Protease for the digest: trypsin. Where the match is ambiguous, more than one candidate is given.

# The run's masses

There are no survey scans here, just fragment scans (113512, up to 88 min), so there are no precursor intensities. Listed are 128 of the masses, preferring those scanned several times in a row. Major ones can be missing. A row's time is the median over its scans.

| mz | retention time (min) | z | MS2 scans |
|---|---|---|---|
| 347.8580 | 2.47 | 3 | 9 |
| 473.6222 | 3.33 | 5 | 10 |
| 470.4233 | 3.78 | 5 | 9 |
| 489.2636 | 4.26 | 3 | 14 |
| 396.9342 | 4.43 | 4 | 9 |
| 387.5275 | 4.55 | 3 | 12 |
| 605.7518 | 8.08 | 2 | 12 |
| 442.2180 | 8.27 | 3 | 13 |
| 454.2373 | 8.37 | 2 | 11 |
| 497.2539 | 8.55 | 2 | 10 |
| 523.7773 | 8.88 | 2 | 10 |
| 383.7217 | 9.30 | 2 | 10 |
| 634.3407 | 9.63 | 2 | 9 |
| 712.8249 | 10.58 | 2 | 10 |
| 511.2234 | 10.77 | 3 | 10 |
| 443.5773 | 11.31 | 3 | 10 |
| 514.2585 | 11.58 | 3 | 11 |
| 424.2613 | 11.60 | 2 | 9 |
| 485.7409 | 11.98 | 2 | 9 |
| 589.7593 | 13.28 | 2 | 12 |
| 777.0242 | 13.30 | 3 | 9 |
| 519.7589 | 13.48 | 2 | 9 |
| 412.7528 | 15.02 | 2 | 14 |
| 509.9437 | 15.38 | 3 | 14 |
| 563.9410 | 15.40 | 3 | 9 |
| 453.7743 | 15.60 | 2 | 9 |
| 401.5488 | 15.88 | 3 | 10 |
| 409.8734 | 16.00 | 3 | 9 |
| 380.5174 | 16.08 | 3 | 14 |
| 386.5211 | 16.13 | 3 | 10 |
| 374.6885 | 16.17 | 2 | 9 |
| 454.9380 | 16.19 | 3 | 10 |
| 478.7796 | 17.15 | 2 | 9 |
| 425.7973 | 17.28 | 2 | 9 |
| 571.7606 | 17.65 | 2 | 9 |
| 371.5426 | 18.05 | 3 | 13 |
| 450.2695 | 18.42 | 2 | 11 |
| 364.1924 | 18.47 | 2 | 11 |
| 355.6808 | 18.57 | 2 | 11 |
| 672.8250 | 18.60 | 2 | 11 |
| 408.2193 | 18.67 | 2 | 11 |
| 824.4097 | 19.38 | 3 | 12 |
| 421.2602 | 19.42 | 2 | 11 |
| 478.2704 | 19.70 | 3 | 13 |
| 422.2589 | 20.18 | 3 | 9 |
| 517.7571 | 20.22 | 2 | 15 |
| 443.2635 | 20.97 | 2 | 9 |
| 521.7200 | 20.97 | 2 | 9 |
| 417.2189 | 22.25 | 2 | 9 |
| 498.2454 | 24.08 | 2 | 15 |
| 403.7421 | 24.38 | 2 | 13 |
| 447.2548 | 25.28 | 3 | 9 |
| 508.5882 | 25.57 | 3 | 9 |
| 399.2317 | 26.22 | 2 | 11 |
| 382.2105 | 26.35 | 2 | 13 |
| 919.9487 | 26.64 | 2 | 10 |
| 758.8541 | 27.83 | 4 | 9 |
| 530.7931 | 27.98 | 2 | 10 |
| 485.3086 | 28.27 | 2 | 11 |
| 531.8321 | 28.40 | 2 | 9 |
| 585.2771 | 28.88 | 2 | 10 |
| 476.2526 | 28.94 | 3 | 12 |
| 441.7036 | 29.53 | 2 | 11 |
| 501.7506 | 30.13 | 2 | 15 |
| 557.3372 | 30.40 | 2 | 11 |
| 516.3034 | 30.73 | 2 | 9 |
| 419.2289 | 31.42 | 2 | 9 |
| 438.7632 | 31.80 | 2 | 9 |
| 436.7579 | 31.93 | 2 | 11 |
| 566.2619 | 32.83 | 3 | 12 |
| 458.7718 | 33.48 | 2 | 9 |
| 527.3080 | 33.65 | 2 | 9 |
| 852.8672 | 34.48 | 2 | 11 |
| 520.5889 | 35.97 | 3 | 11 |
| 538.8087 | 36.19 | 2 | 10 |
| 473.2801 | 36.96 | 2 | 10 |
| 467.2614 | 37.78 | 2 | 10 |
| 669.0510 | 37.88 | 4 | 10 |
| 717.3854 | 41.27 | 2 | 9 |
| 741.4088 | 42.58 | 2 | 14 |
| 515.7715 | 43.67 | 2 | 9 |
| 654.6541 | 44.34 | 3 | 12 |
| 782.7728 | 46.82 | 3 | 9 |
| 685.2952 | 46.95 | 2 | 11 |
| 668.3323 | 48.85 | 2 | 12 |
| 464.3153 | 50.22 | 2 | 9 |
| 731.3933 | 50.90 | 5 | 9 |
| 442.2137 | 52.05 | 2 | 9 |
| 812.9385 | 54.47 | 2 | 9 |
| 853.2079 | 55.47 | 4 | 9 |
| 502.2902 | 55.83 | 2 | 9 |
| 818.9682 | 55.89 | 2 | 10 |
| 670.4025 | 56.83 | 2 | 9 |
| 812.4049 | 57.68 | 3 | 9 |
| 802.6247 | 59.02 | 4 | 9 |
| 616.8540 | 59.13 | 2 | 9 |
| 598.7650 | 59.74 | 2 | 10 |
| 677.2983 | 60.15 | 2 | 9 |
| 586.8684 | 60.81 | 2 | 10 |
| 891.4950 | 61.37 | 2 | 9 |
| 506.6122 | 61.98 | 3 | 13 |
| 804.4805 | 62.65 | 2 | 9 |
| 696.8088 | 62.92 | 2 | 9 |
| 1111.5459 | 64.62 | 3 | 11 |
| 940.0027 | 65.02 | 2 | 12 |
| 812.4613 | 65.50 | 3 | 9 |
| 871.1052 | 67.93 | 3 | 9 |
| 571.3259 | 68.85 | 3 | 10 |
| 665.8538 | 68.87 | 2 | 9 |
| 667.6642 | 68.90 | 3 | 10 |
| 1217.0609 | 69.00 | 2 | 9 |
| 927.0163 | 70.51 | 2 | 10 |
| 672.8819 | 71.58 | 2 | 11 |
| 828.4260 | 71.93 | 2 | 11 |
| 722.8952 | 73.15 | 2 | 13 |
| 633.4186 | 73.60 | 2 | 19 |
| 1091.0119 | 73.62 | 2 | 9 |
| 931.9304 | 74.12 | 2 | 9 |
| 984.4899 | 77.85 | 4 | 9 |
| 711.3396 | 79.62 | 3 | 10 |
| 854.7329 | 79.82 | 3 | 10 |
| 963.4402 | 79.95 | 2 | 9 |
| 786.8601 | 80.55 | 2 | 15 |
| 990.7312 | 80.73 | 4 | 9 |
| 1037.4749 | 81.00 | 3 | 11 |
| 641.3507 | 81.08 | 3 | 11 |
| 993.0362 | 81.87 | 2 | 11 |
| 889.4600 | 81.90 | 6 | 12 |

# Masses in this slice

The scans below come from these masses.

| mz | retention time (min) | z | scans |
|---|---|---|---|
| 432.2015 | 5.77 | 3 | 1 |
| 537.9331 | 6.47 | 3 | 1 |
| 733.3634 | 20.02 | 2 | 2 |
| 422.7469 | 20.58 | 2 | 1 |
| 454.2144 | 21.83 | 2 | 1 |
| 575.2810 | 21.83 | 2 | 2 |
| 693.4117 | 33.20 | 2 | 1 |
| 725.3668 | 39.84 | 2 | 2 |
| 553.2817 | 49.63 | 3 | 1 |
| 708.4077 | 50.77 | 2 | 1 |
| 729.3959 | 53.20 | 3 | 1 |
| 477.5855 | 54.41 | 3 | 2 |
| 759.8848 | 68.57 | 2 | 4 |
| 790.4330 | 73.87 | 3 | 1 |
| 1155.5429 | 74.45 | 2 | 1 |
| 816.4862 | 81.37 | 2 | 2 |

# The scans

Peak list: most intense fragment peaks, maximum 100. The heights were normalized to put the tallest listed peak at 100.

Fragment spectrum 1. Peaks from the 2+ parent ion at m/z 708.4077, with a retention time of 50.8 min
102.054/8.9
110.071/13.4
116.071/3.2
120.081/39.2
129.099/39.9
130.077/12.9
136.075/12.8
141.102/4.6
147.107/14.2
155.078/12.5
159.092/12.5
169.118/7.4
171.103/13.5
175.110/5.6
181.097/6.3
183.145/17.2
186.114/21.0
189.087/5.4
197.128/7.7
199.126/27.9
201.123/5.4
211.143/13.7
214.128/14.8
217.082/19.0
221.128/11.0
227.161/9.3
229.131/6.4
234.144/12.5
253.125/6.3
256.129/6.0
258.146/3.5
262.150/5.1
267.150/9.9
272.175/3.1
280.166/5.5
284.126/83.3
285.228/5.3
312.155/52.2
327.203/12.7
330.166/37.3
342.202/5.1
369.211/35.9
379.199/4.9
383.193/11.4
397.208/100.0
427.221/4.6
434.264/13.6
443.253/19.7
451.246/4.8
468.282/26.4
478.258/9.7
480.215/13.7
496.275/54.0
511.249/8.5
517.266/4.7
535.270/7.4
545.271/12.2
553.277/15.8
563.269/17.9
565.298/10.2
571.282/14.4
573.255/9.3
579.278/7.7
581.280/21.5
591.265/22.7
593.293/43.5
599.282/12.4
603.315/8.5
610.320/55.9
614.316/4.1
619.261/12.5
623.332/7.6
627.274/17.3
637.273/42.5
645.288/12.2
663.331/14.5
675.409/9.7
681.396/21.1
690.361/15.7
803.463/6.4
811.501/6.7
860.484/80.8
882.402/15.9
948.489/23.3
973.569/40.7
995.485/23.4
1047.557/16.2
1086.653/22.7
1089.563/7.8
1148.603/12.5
Marked peaks: y2 234.144; y4 434.264; y6 675.409; y7 803.463; y8 860.484; y9 973.569; y10 1086.653; b2 217.082; b3 330.166; b4 443.253; b3-H2O 312.155; a2 189.087
Sequence: DTILLGQIQSISK
Certainty: 99%
Lower-ranked matches: none

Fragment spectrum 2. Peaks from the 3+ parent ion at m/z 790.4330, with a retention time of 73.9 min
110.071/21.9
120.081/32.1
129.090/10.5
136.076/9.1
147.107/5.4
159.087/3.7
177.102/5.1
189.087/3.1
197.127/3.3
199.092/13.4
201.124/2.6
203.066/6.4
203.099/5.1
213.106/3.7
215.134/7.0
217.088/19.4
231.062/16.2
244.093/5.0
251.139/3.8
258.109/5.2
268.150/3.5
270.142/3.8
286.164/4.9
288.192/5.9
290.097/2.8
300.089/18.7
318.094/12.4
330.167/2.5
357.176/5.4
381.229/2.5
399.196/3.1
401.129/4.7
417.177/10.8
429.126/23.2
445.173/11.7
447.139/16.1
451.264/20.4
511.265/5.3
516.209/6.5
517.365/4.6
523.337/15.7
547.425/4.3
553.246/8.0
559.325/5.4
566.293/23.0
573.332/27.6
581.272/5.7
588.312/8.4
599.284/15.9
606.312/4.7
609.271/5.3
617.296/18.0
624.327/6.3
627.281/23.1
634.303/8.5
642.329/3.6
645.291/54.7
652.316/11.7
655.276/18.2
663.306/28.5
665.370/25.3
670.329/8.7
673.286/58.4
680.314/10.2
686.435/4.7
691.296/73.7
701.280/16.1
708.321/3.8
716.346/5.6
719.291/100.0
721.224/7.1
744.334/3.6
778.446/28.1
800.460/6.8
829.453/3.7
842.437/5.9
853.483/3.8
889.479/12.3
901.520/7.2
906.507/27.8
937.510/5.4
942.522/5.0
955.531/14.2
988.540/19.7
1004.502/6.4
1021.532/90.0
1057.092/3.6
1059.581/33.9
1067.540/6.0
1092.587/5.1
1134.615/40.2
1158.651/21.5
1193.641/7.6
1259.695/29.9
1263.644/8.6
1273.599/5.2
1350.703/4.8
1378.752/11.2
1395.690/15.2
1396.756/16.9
Marked peaks: y5 573.332; y7 800.460; y8 901.520; y8 2+ 451.264; y9 988.540; y10 1059.581; y11 1158.651; y12 1259.695; y13 1396.756; b2 258.109; b16 2+ 842.437; y13-H2O 1378.752; y16-H2O 2+ 853.483; b4-NH3 445.173; b5-NH3 516.209; b9-H2O 955.531; b10-H2O 1092.587; b11-H2O 1193.641; Imm-H 110.071; Imm-F 120.081
Sequence: QEGFALTLLHTVASTNLPLSTR
Certainty: 90%
Lower-ranked matches: none
Another precursor seems to contribute: DDSEIDQLVDYLR, charge 2, m/z 790.88; its peaks: b2 231.062; b3 318.094; b4 447.139; y4 566.293; y6 778.446; y7 906.507; y8 1021.532; y9 1134.615

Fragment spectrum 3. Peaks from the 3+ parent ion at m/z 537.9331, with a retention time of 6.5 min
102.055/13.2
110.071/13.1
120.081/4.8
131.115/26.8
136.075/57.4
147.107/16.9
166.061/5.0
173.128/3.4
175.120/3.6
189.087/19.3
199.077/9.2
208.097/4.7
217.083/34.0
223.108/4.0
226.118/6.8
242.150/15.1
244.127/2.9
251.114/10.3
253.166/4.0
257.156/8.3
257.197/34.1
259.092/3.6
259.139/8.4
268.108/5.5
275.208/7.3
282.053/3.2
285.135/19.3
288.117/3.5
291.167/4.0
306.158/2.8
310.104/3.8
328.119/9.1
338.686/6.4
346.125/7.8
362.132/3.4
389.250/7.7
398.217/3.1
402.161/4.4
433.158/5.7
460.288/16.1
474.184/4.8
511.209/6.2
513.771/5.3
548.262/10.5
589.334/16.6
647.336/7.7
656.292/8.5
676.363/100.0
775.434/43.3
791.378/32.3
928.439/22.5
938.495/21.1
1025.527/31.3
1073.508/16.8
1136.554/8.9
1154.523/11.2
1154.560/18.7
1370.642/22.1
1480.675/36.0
Marked peaks: y2 275.208; y3 389.250; y4 460.288; y5 589.334; y6 676.363; y6 2+ 338.686; y7 775.434; y8 938.495; y9 1025.527; y10 1154.560; y12 1370.642; b2 242.150; y2-H2O 257.197; y10-H2O 1136.554; b6-H2O 656.292; int. SE-CO 189.087; int. SE 217.083; int. EE 259.092; int. SEA 288.117; int. SEE 346.125; int. SEAN 402.161; int. SEES 433.158; int. QSEE 474.184; Imm-E 102.055; Imm-Y 136.075
Sequence: IQSEESYVSEANKK
Certainty: 99%
Lower-ranked matches: none

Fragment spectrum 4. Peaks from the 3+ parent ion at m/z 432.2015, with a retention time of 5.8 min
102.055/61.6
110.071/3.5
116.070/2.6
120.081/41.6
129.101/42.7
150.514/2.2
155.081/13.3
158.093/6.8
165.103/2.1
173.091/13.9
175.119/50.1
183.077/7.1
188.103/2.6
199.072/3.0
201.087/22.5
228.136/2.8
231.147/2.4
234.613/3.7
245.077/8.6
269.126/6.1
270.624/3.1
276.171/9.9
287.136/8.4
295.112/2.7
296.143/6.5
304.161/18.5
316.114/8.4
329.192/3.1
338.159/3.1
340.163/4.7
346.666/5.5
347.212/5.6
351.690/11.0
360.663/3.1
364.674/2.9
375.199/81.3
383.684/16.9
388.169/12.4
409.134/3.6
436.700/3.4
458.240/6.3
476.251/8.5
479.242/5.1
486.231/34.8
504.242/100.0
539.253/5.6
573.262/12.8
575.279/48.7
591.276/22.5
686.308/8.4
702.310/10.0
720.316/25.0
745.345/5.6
Marked peaks: y1 175.119; y2 304.161; y3 375.199; y3 2+ 188.103; y4 504.242; y5 575.279; b2 276.171; b3 347.212; b4 476.251; b5 591.276; b5 2+ 296.143; b6 720.316; b6 2+ 360.663; y1-NH3 158.093; y2-NH3 287.136; y4-H2O 486.231; y6-H2O 686.308; b3-H2O 2+ 165.103; b4-H2O 458.240; b5-H2O 573.262; b6-H2O 702.310; int. AE-CO 173.091; int. AE-H2O 183.077; int. AE 201.087; int. ED 245.077; int. AED 316.114; Imm-E 102.055; Imm-F 120.081
Sequence: FKAEDEAEAER
Certainty: 99%
Lower-ranked matches: none

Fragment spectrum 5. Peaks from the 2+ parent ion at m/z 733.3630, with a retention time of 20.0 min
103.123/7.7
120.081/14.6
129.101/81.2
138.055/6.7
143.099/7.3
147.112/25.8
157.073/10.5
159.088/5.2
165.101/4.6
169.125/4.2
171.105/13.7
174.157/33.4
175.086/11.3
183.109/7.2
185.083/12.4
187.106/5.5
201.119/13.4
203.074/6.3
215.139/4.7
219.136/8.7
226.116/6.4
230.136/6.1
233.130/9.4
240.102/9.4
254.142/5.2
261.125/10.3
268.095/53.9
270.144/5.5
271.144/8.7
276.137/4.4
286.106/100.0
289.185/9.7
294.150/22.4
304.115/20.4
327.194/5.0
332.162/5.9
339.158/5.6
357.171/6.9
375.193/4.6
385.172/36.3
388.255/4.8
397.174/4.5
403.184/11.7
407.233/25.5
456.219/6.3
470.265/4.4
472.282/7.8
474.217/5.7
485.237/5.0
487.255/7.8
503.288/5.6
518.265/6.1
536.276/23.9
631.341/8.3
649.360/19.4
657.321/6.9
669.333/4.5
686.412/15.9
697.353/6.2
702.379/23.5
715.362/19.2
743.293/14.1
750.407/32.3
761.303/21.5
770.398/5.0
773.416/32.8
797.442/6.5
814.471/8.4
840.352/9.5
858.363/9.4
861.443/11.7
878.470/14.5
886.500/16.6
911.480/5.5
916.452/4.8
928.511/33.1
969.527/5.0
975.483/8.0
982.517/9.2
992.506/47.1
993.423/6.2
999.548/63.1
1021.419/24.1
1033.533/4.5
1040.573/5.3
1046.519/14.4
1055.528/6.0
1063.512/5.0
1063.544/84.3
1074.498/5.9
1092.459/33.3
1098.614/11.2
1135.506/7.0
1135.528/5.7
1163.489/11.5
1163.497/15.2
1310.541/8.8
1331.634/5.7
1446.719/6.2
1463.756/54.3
Marked peaks: y1 147.112; y2 294.150; y3 407.233; y4 536.276; y5 649.360; y6 750.407; y7 878.470; y8 992.506; y9 1063.544; b3 304.115; b4 403.184; b5 474.217; y1-H2O 129.101; y2-H2O 276.137; y4-H2O 518.265; y5-H2O 631.341; y6-CH4SO 686.412; y7-CH4SO 814.471; y7-NH3 861.443; y8-CH4SO 928.511; y8-NH3 975.483; y9-CH4SO 999.548; y9-NH3 1046.519; y10-CH4SO 1098.614; b3-H2O 286.106; b4-H2O 385.172
Sequence: DSTVANQTLELM(+15.99)K
Certainty: 99%
Lower-ranked matches: none

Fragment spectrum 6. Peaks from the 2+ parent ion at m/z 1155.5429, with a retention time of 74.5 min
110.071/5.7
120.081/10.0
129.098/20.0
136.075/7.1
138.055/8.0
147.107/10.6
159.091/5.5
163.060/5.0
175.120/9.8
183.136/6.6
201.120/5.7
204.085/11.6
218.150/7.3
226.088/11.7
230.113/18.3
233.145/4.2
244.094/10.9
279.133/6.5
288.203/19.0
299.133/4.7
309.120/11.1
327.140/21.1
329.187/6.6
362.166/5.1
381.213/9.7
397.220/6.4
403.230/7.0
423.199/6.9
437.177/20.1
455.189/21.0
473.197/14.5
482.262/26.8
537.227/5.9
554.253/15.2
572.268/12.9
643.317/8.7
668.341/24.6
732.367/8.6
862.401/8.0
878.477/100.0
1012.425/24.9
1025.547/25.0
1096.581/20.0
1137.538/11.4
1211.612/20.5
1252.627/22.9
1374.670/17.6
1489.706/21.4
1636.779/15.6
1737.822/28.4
Marked peaks: y2 218.150; y3 381.213; y4 482.262; y5 668.341; y7 878.477; y8 1025.547; y9 1096.581; y10 1211.612; y11 1374.670; y12 1489.706; y13 1636.779; y14 1737.822; b2 244.094; b4 473.197; b5 572.268; b4-H2O 455.189; b5-H2O 554.253; int. TQ 230.113; int. PLWTYA 732.367; Imm-F 120.081; Imm-Y 136.075; Imm-W 159.091
Sequence: ENTQVTFDYDAFPLWTYAK with an M+1 precursor
Certainty: 99%
Lower-ranked matches: none

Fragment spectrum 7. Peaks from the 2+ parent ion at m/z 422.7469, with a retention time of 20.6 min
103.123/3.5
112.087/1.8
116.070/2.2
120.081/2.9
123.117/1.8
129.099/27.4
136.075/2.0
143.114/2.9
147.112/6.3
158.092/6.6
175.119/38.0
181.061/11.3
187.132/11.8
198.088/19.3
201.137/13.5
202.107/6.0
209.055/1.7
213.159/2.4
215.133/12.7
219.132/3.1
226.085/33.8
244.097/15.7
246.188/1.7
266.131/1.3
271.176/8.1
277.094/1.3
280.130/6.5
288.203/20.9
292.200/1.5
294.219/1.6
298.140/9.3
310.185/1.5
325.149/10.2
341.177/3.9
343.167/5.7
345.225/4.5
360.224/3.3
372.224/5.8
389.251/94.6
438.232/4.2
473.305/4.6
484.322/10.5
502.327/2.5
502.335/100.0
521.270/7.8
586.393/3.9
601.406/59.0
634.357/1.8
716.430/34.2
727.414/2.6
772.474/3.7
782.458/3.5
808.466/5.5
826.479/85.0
Marked peaks: y1 175.119; y2 288.203; y3 389.251; y4 502.335; y5 601.406; y6 716.430; y1-NH3 158.092; y2-NH3 271.176; y3-NH3 372.224; y4-H2O 484.322; y5-H2O 2+ 292.200; b2-H2O 226.085; b3-H2O 325.149; b4-H2O 438.232; int. VL 213.159; Imm-R-NH3 112.087
Sequence: QDVLTIR
Certainty: 99%
Lower-ranked matches: none

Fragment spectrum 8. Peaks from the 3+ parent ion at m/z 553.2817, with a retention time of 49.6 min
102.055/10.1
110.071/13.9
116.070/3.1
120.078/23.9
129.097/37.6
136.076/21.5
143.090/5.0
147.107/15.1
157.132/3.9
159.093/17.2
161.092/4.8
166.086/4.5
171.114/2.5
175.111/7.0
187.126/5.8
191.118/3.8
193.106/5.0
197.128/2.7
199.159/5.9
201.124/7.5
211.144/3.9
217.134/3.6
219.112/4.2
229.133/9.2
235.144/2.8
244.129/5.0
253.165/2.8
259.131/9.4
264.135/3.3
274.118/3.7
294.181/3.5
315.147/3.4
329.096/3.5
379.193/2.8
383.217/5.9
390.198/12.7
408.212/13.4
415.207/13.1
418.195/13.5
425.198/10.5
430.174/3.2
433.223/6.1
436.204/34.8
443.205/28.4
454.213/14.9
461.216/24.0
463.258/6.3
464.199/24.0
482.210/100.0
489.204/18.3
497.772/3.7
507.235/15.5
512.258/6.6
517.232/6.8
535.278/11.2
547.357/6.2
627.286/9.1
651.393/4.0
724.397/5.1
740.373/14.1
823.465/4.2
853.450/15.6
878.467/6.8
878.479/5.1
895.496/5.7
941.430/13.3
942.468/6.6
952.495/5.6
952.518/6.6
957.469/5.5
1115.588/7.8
Marked peaks: y3 383.217; y4 512.258; y5 627.286; y6 740.373; y7 853.450; y8 952.518; y9 1115.588; a2 201.124; Imm-E 102.055; Imm-H 110.071; Imm-Y 136.076; Imm-W 159.093
Sequence: IDWQYVIIDEAHR
Certainty: 99%
Lower-ranked matches: none

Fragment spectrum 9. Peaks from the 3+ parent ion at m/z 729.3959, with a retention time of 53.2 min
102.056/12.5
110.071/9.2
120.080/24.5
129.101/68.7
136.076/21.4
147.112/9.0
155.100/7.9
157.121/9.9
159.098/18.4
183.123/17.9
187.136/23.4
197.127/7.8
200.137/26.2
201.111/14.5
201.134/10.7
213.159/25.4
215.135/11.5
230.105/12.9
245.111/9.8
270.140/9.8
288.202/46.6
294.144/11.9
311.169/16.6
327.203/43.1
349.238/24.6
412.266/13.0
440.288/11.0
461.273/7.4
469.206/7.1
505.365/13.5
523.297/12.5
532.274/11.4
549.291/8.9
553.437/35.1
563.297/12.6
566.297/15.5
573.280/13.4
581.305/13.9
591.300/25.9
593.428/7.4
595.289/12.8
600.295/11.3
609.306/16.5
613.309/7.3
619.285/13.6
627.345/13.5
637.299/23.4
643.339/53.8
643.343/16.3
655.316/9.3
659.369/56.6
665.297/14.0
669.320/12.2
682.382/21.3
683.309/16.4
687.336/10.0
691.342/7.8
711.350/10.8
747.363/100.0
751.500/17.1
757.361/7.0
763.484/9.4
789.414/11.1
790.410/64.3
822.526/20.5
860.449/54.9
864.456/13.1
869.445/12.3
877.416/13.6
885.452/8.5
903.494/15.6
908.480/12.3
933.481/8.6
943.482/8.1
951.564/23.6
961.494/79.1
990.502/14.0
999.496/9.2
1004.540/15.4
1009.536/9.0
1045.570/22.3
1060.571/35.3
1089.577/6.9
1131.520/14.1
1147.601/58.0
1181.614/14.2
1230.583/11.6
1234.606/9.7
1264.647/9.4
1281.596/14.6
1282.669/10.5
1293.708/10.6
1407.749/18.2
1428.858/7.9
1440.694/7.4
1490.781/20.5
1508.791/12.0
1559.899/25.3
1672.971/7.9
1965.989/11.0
Marked peaks: y2 288.202; y4 532.274; y6 747.363; y7 860.449; y8 961.494; y9 1060.571; y10 1147.601; b2 213.159; b3 327.203; b4 440.288; y8-H2O 943.482; b9-H2O 908.480; Imm-E 102.056
Sequence: VLNLPTNSSISVTLSQEDLR
Certainty: 99%
Lower-ranked matches: none

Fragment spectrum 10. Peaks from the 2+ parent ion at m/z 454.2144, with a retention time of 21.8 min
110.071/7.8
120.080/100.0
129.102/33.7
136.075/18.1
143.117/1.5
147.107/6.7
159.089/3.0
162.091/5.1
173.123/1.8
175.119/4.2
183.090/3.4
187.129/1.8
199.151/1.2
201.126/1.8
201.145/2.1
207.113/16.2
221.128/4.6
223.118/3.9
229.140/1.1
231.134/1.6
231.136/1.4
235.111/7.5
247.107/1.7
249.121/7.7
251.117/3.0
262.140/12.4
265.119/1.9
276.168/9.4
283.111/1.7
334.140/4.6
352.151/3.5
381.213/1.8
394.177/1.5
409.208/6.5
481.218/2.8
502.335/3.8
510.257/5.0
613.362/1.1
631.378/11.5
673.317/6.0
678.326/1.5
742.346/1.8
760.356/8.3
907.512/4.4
Marked peaks: y2 262.140; y3 409.208; y4 510.257; y5 673.317; y6 760.356; b2 235.111; y6-H2O 742.346; a2 207.113; int. TF-CO 221.128; int. YT-H2O 247.107; int. TF 249.121; int. YT 265.119; int. SYT-H2O 334.140; int. SYT 352.151; Imm-F 120.080; Imm-Y 136.075
Sequence: FSYTFKD
Certainty: 99%
Lower-ranked matches: none

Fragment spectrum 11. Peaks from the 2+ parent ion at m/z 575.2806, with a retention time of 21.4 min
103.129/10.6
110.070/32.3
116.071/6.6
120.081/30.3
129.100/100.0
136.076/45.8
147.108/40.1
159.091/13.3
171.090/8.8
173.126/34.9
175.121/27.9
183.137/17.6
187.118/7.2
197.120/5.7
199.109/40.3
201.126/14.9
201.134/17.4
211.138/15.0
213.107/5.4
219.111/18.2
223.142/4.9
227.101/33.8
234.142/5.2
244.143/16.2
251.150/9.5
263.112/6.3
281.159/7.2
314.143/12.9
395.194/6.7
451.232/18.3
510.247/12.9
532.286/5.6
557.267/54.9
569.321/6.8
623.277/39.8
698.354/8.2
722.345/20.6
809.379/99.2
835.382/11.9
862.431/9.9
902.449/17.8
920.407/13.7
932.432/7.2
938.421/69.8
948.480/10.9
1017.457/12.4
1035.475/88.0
Marked peaks: y1 175.121; y3 451.232; y5 623.277; y6 722.345; y7 809.379; y8 938.421; y9 1035.475; y8-H2O 920.407; y9-H2O 1017.457; Imm-F 120.081
Sequence: IPESVGDFER with an M+1 precursor
Certainty: 90%
Lower-ranked matches: none

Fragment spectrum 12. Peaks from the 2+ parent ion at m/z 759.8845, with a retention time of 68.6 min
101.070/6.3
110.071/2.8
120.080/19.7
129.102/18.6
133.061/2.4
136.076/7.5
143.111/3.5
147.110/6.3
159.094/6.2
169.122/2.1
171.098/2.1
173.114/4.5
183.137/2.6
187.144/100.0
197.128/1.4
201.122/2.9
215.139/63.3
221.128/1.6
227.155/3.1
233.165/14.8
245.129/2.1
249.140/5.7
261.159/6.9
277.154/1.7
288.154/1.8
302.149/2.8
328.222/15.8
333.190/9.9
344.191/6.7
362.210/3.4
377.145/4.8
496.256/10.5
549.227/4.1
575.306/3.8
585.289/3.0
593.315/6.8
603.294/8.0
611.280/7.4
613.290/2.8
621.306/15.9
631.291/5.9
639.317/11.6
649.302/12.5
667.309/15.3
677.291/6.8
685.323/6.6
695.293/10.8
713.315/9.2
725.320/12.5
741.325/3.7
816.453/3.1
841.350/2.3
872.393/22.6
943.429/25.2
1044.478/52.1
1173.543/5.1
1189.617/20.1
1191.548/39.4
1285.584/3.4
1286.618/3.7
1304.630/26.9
Marked peaks: y2 333.190; y3 496.256; y4 611.280; y5 725.320; y6 872.393; y7 943.429; y8 1044.478; y9 1191.548; y10 1304.630; b2 215.139; b3 328.222; y1-H2O 129.102; y9-H2O 1173.543; y10-H2O 1286.618; b2-H2O 197.128; a2 187.144; int. LF-CO 233.165; int. LF 261.159; int. LFT 362.210; int. FND 377.145; Imm-F 120.080; Imm-Y 136.076; Imm-W 159.094
Sequence: TILFTAFNDYWK
Certainty: 99%
Lower-ranked matches: none

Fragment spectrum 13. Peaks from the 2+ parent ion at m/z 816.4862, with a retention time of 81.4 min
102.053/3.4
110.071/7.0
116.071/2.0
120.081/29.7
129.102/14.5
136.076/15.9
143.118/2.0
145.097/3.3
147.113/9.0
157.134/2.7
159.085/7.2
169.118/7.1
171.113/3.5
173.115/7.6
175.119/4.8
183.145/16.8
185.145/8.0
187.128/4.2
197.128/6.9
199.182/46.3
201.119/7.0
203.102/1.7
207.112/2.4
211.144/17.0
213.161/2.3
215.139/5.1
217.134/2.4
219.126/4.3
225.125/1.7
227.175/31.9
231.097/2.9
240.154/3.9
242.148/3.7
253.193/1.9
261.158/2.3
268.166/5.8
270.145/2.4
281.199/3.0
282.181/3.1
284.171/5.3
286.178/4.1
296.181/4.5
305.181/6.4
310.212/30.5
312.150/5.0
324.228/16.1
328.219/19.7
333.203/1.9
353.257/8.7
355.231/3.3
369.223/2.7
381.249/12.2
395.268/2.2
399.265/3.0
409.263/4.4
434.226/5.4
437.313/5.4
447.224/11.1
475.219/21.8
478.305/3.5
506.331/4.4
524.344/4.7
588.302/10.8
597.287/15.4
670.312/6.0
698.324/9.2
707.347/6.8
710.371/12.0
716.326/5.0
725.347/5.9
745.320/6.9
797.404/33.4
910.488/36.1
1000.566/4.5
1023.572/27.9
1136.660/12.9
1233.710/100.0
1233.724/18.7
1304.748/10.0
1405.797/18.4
Marked peaks: y1 147.113; y3 305.181; y4 434.226; y5 597.287; y6 710.371; y7 797.404; y8 910.488; y9 1023.572; y10 1136.660; y11 1233.710; y12 1304.748; y13 1405.797; b2 227.175; b3 328.219; y1-H2O 129.102; b3-H2O 310.212; b4-H2O 381.249; b5-H2O 478.305; a2 199.182; int. LT-H2O 197.128; int. PL 211.144; int. LT 215.139; int. LTA-H2O 268.166; int. TAP 270.145; int. APL 282.181; int. LTA 286.178; int. PLL 324.228; int. APLL 395.268; int. PLLL 437.313; int. PLLLS 524.344; Imm-E 102.053; Imm-Y 136.076
Sequence: LLTAPLLLSLYEASK
Certainty: 99%
Lower-ranked matches: none

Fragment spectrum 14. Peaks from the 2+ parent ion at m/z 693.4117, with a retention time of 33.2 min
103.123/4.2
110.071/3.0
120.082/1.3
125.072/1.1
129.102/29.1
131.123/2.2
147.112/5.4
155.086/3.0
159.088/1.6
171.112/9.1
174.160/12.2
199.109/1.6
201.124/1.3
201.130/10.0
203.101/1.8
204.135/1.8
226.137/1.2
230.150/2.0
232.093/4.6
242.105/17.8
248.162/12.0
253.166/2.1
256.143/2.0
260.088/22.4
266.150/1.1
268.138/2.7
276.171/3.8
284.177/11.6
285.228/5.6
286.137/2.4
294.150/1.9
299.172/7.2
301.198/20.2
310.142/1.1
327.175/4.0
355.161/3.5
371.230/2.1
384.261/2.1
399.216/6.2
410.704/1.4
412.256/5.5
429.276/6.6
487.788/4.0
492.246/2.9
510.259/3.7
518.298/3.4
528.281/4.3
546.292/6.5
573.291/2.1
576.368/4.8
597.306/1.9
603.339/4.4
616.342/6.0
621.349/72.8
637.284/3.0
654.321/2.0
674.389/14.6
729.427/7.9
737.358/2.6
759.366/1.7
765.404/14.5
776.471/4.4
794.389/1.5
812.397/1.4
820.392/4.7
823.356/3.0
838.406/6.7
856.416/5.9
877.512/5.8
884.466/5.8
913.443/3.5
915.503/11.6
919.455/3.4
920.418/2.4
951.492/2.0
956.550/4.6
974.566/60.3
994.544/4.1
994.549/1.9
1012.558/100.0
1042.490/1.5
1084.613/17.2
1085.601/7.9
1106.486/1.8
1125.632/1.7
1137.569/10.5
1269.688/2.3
Marked peaks: y1 147.112; y2 204.135; y4 429.276; y7 776.471; y8 877.512; y9 974.566; y9 2+ 487.788; b2 171.112; b4 412.256; y1-H2O 129.102; y9-H2O 956.550; y10-H2O 1084.613; y10-NH3 1085.601; a4 384.261; Imm-F 120.082
Sequence: IGIQPTSIFKPGK
Certainty: 99%
Lower-ranked matches: none

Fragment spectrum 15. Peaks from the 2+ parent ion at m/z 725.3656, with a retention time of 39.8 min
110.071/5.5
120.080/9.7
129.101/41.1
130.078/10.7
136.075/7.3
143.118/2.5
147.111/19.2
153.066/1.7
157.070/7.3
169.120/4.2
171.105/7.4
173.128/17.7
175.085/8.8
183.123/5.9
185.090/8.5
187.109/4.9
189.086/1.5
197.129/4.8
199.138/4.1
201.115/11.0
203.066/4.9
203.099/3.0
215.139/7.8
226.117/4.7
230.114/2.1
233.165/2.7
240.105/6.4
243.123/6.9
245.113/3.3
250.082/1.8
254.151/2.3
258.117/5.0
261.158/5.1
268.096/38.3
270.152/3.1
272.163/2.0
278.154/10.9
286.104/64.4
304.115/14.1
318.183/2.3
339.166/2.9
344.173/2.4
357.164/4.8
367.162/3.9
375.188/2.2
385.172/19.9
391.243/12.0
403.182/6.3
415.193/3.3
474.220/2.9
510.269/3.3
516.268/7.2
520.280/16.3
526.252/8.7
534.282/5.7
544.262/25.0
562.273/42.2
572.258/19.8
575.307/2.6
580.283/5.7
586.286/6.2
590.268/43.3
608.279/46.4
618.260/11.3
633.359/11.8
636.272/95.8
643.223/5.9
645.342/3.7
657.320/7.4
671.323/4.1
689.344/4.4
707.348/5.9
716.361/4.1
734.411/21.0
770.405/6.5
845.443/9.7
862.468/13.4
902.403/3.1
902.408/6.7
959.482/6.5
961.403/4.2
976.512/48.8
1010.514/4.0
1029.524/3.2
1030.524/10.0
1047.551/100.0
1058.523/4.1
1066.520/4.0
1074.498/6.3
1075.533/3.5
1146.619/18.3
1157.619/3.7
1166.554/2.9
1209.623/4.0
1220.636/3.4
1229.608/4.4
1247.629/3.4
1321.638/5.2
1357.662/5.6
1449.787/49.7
Compared with scan 5, this peptide measures about 15.99 Da lighter. Shared peaks include scan 5's b3, b4, b5 and y1. Shifted by that mass: that scan's y2 to 278.154, y3 to 391.243, y4 to 520.280, y5 to 633.359, y6 to 734.411.
Marked peaks: y1 147.111; y2 278.154; y3 391.243; y4 520.280; y5 633.359; y6 734.411; y7 862.468; y8 976.512; y9 1047.551; y10 1146.619; b2 203.066; b3 304.115; b4 403.182; b5 474.220; y1-H2O 129.101; y7-NH3 845.443; y8-NH3 959.482; y9-NH3 1030.524; b3-H2O 286.104; b4-H2O 385.172; a4 375.188; precursor-H2O 2+ 716.361; int. TVA-H2O 254.151; int. TVA 272.163; int. ANQT 415.193
Sequence: DSTVANQTLELMK
Certainty: 99%
Lower-ranked matches: none

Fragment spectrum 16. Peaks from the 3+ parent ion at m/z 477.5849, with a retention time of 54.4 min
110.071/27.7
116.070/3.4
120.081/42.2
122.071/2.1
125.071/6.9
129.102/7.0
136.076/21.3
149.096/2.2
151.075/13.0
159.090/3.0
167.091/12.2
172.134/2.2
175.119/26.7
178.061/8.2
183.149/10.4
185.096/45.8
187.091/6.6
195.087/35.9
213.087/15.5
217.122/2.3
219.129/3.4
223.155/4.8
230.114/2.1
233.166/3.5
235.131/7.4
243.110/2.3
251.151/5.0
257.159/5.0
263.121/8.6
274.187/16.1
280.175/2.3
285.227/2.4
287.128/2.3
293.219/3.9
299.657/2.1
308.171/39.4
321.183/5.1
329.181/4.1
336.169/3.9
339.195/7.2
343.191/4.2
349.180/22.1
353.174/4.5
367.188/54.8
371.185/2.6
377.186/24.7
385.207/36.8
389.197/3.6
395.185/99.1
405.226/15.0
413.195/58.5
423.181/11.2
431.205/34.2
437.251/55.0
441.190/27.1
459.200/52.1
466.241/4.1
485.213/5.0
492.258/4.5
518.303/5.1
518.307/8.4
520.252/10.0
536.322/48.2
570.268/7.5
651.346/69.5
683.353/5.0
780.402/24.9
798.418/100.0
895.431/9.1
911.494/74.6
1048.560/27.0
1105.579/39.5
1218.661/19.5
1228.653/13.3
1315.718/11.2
Marked peaks: y1 175.119; y2 274.187; y3 437.251; y3 2+ 219.129; y4 536.322; y5 651.346; y6 798.418; y7 911.494; y8 1048.560; y9 1105.579; y10 1218.661; y11 1315.718; b2 213.087; b5 520.252; b7 780.402; b8 895.431; y2-NH3 257.159; y4-H2O 518.307; a5 492.258; int. GH-CO 167.091; int. GH 195.087; int. HL-CO 223.155; int. HL 251.151; int. IGH 308.171; int. PIGH 405.226; Imm-H 110.071; Imm-F 120.081; Imm-Y 136.076
Sequence: DPIGHLFDVYVR
Certainty: 99%
Lower-ranked matches: none

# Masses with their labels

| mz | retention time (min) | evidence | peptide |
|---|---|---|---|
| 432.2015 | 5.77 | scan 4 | FKAEDEAEAER |
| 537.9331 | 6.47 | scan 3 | IQSEESYVSEANKK |
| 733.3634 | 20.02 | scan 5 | DSTVANQTLELM(+15.99)K |
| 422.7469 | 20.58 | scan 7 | QDVLTIR |
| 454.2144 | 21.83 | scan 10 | FSYTFKD |
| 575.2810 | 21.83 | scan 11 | IPESVGDFER with an M+1 precursor |
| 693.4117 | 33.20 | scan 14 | IGIQPTSIFKPGK |
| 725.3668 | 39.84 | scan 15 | DSTVANQTLELMK |
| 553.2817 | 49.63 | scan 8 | IDWQYVIIDEAHR |
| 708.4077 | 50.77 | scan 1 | DTILLGQIQSISK |
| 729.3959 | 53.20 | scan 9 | VLNLPTNSSISVTLSQEDLR |
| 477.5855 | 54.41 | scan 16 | DPIGHLFDVYVR |
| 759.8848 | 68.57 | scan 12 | TILFTAFNDYWK |
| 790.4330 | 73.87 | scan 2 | QEGFALTLLHTVASTNLPLSTR |
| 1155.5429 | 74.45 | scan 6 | ENTQVTFDYDAFPLWTYAK with an M+1 precursor |
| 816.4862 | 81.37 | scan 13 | LLTAPLLLSLYEASK |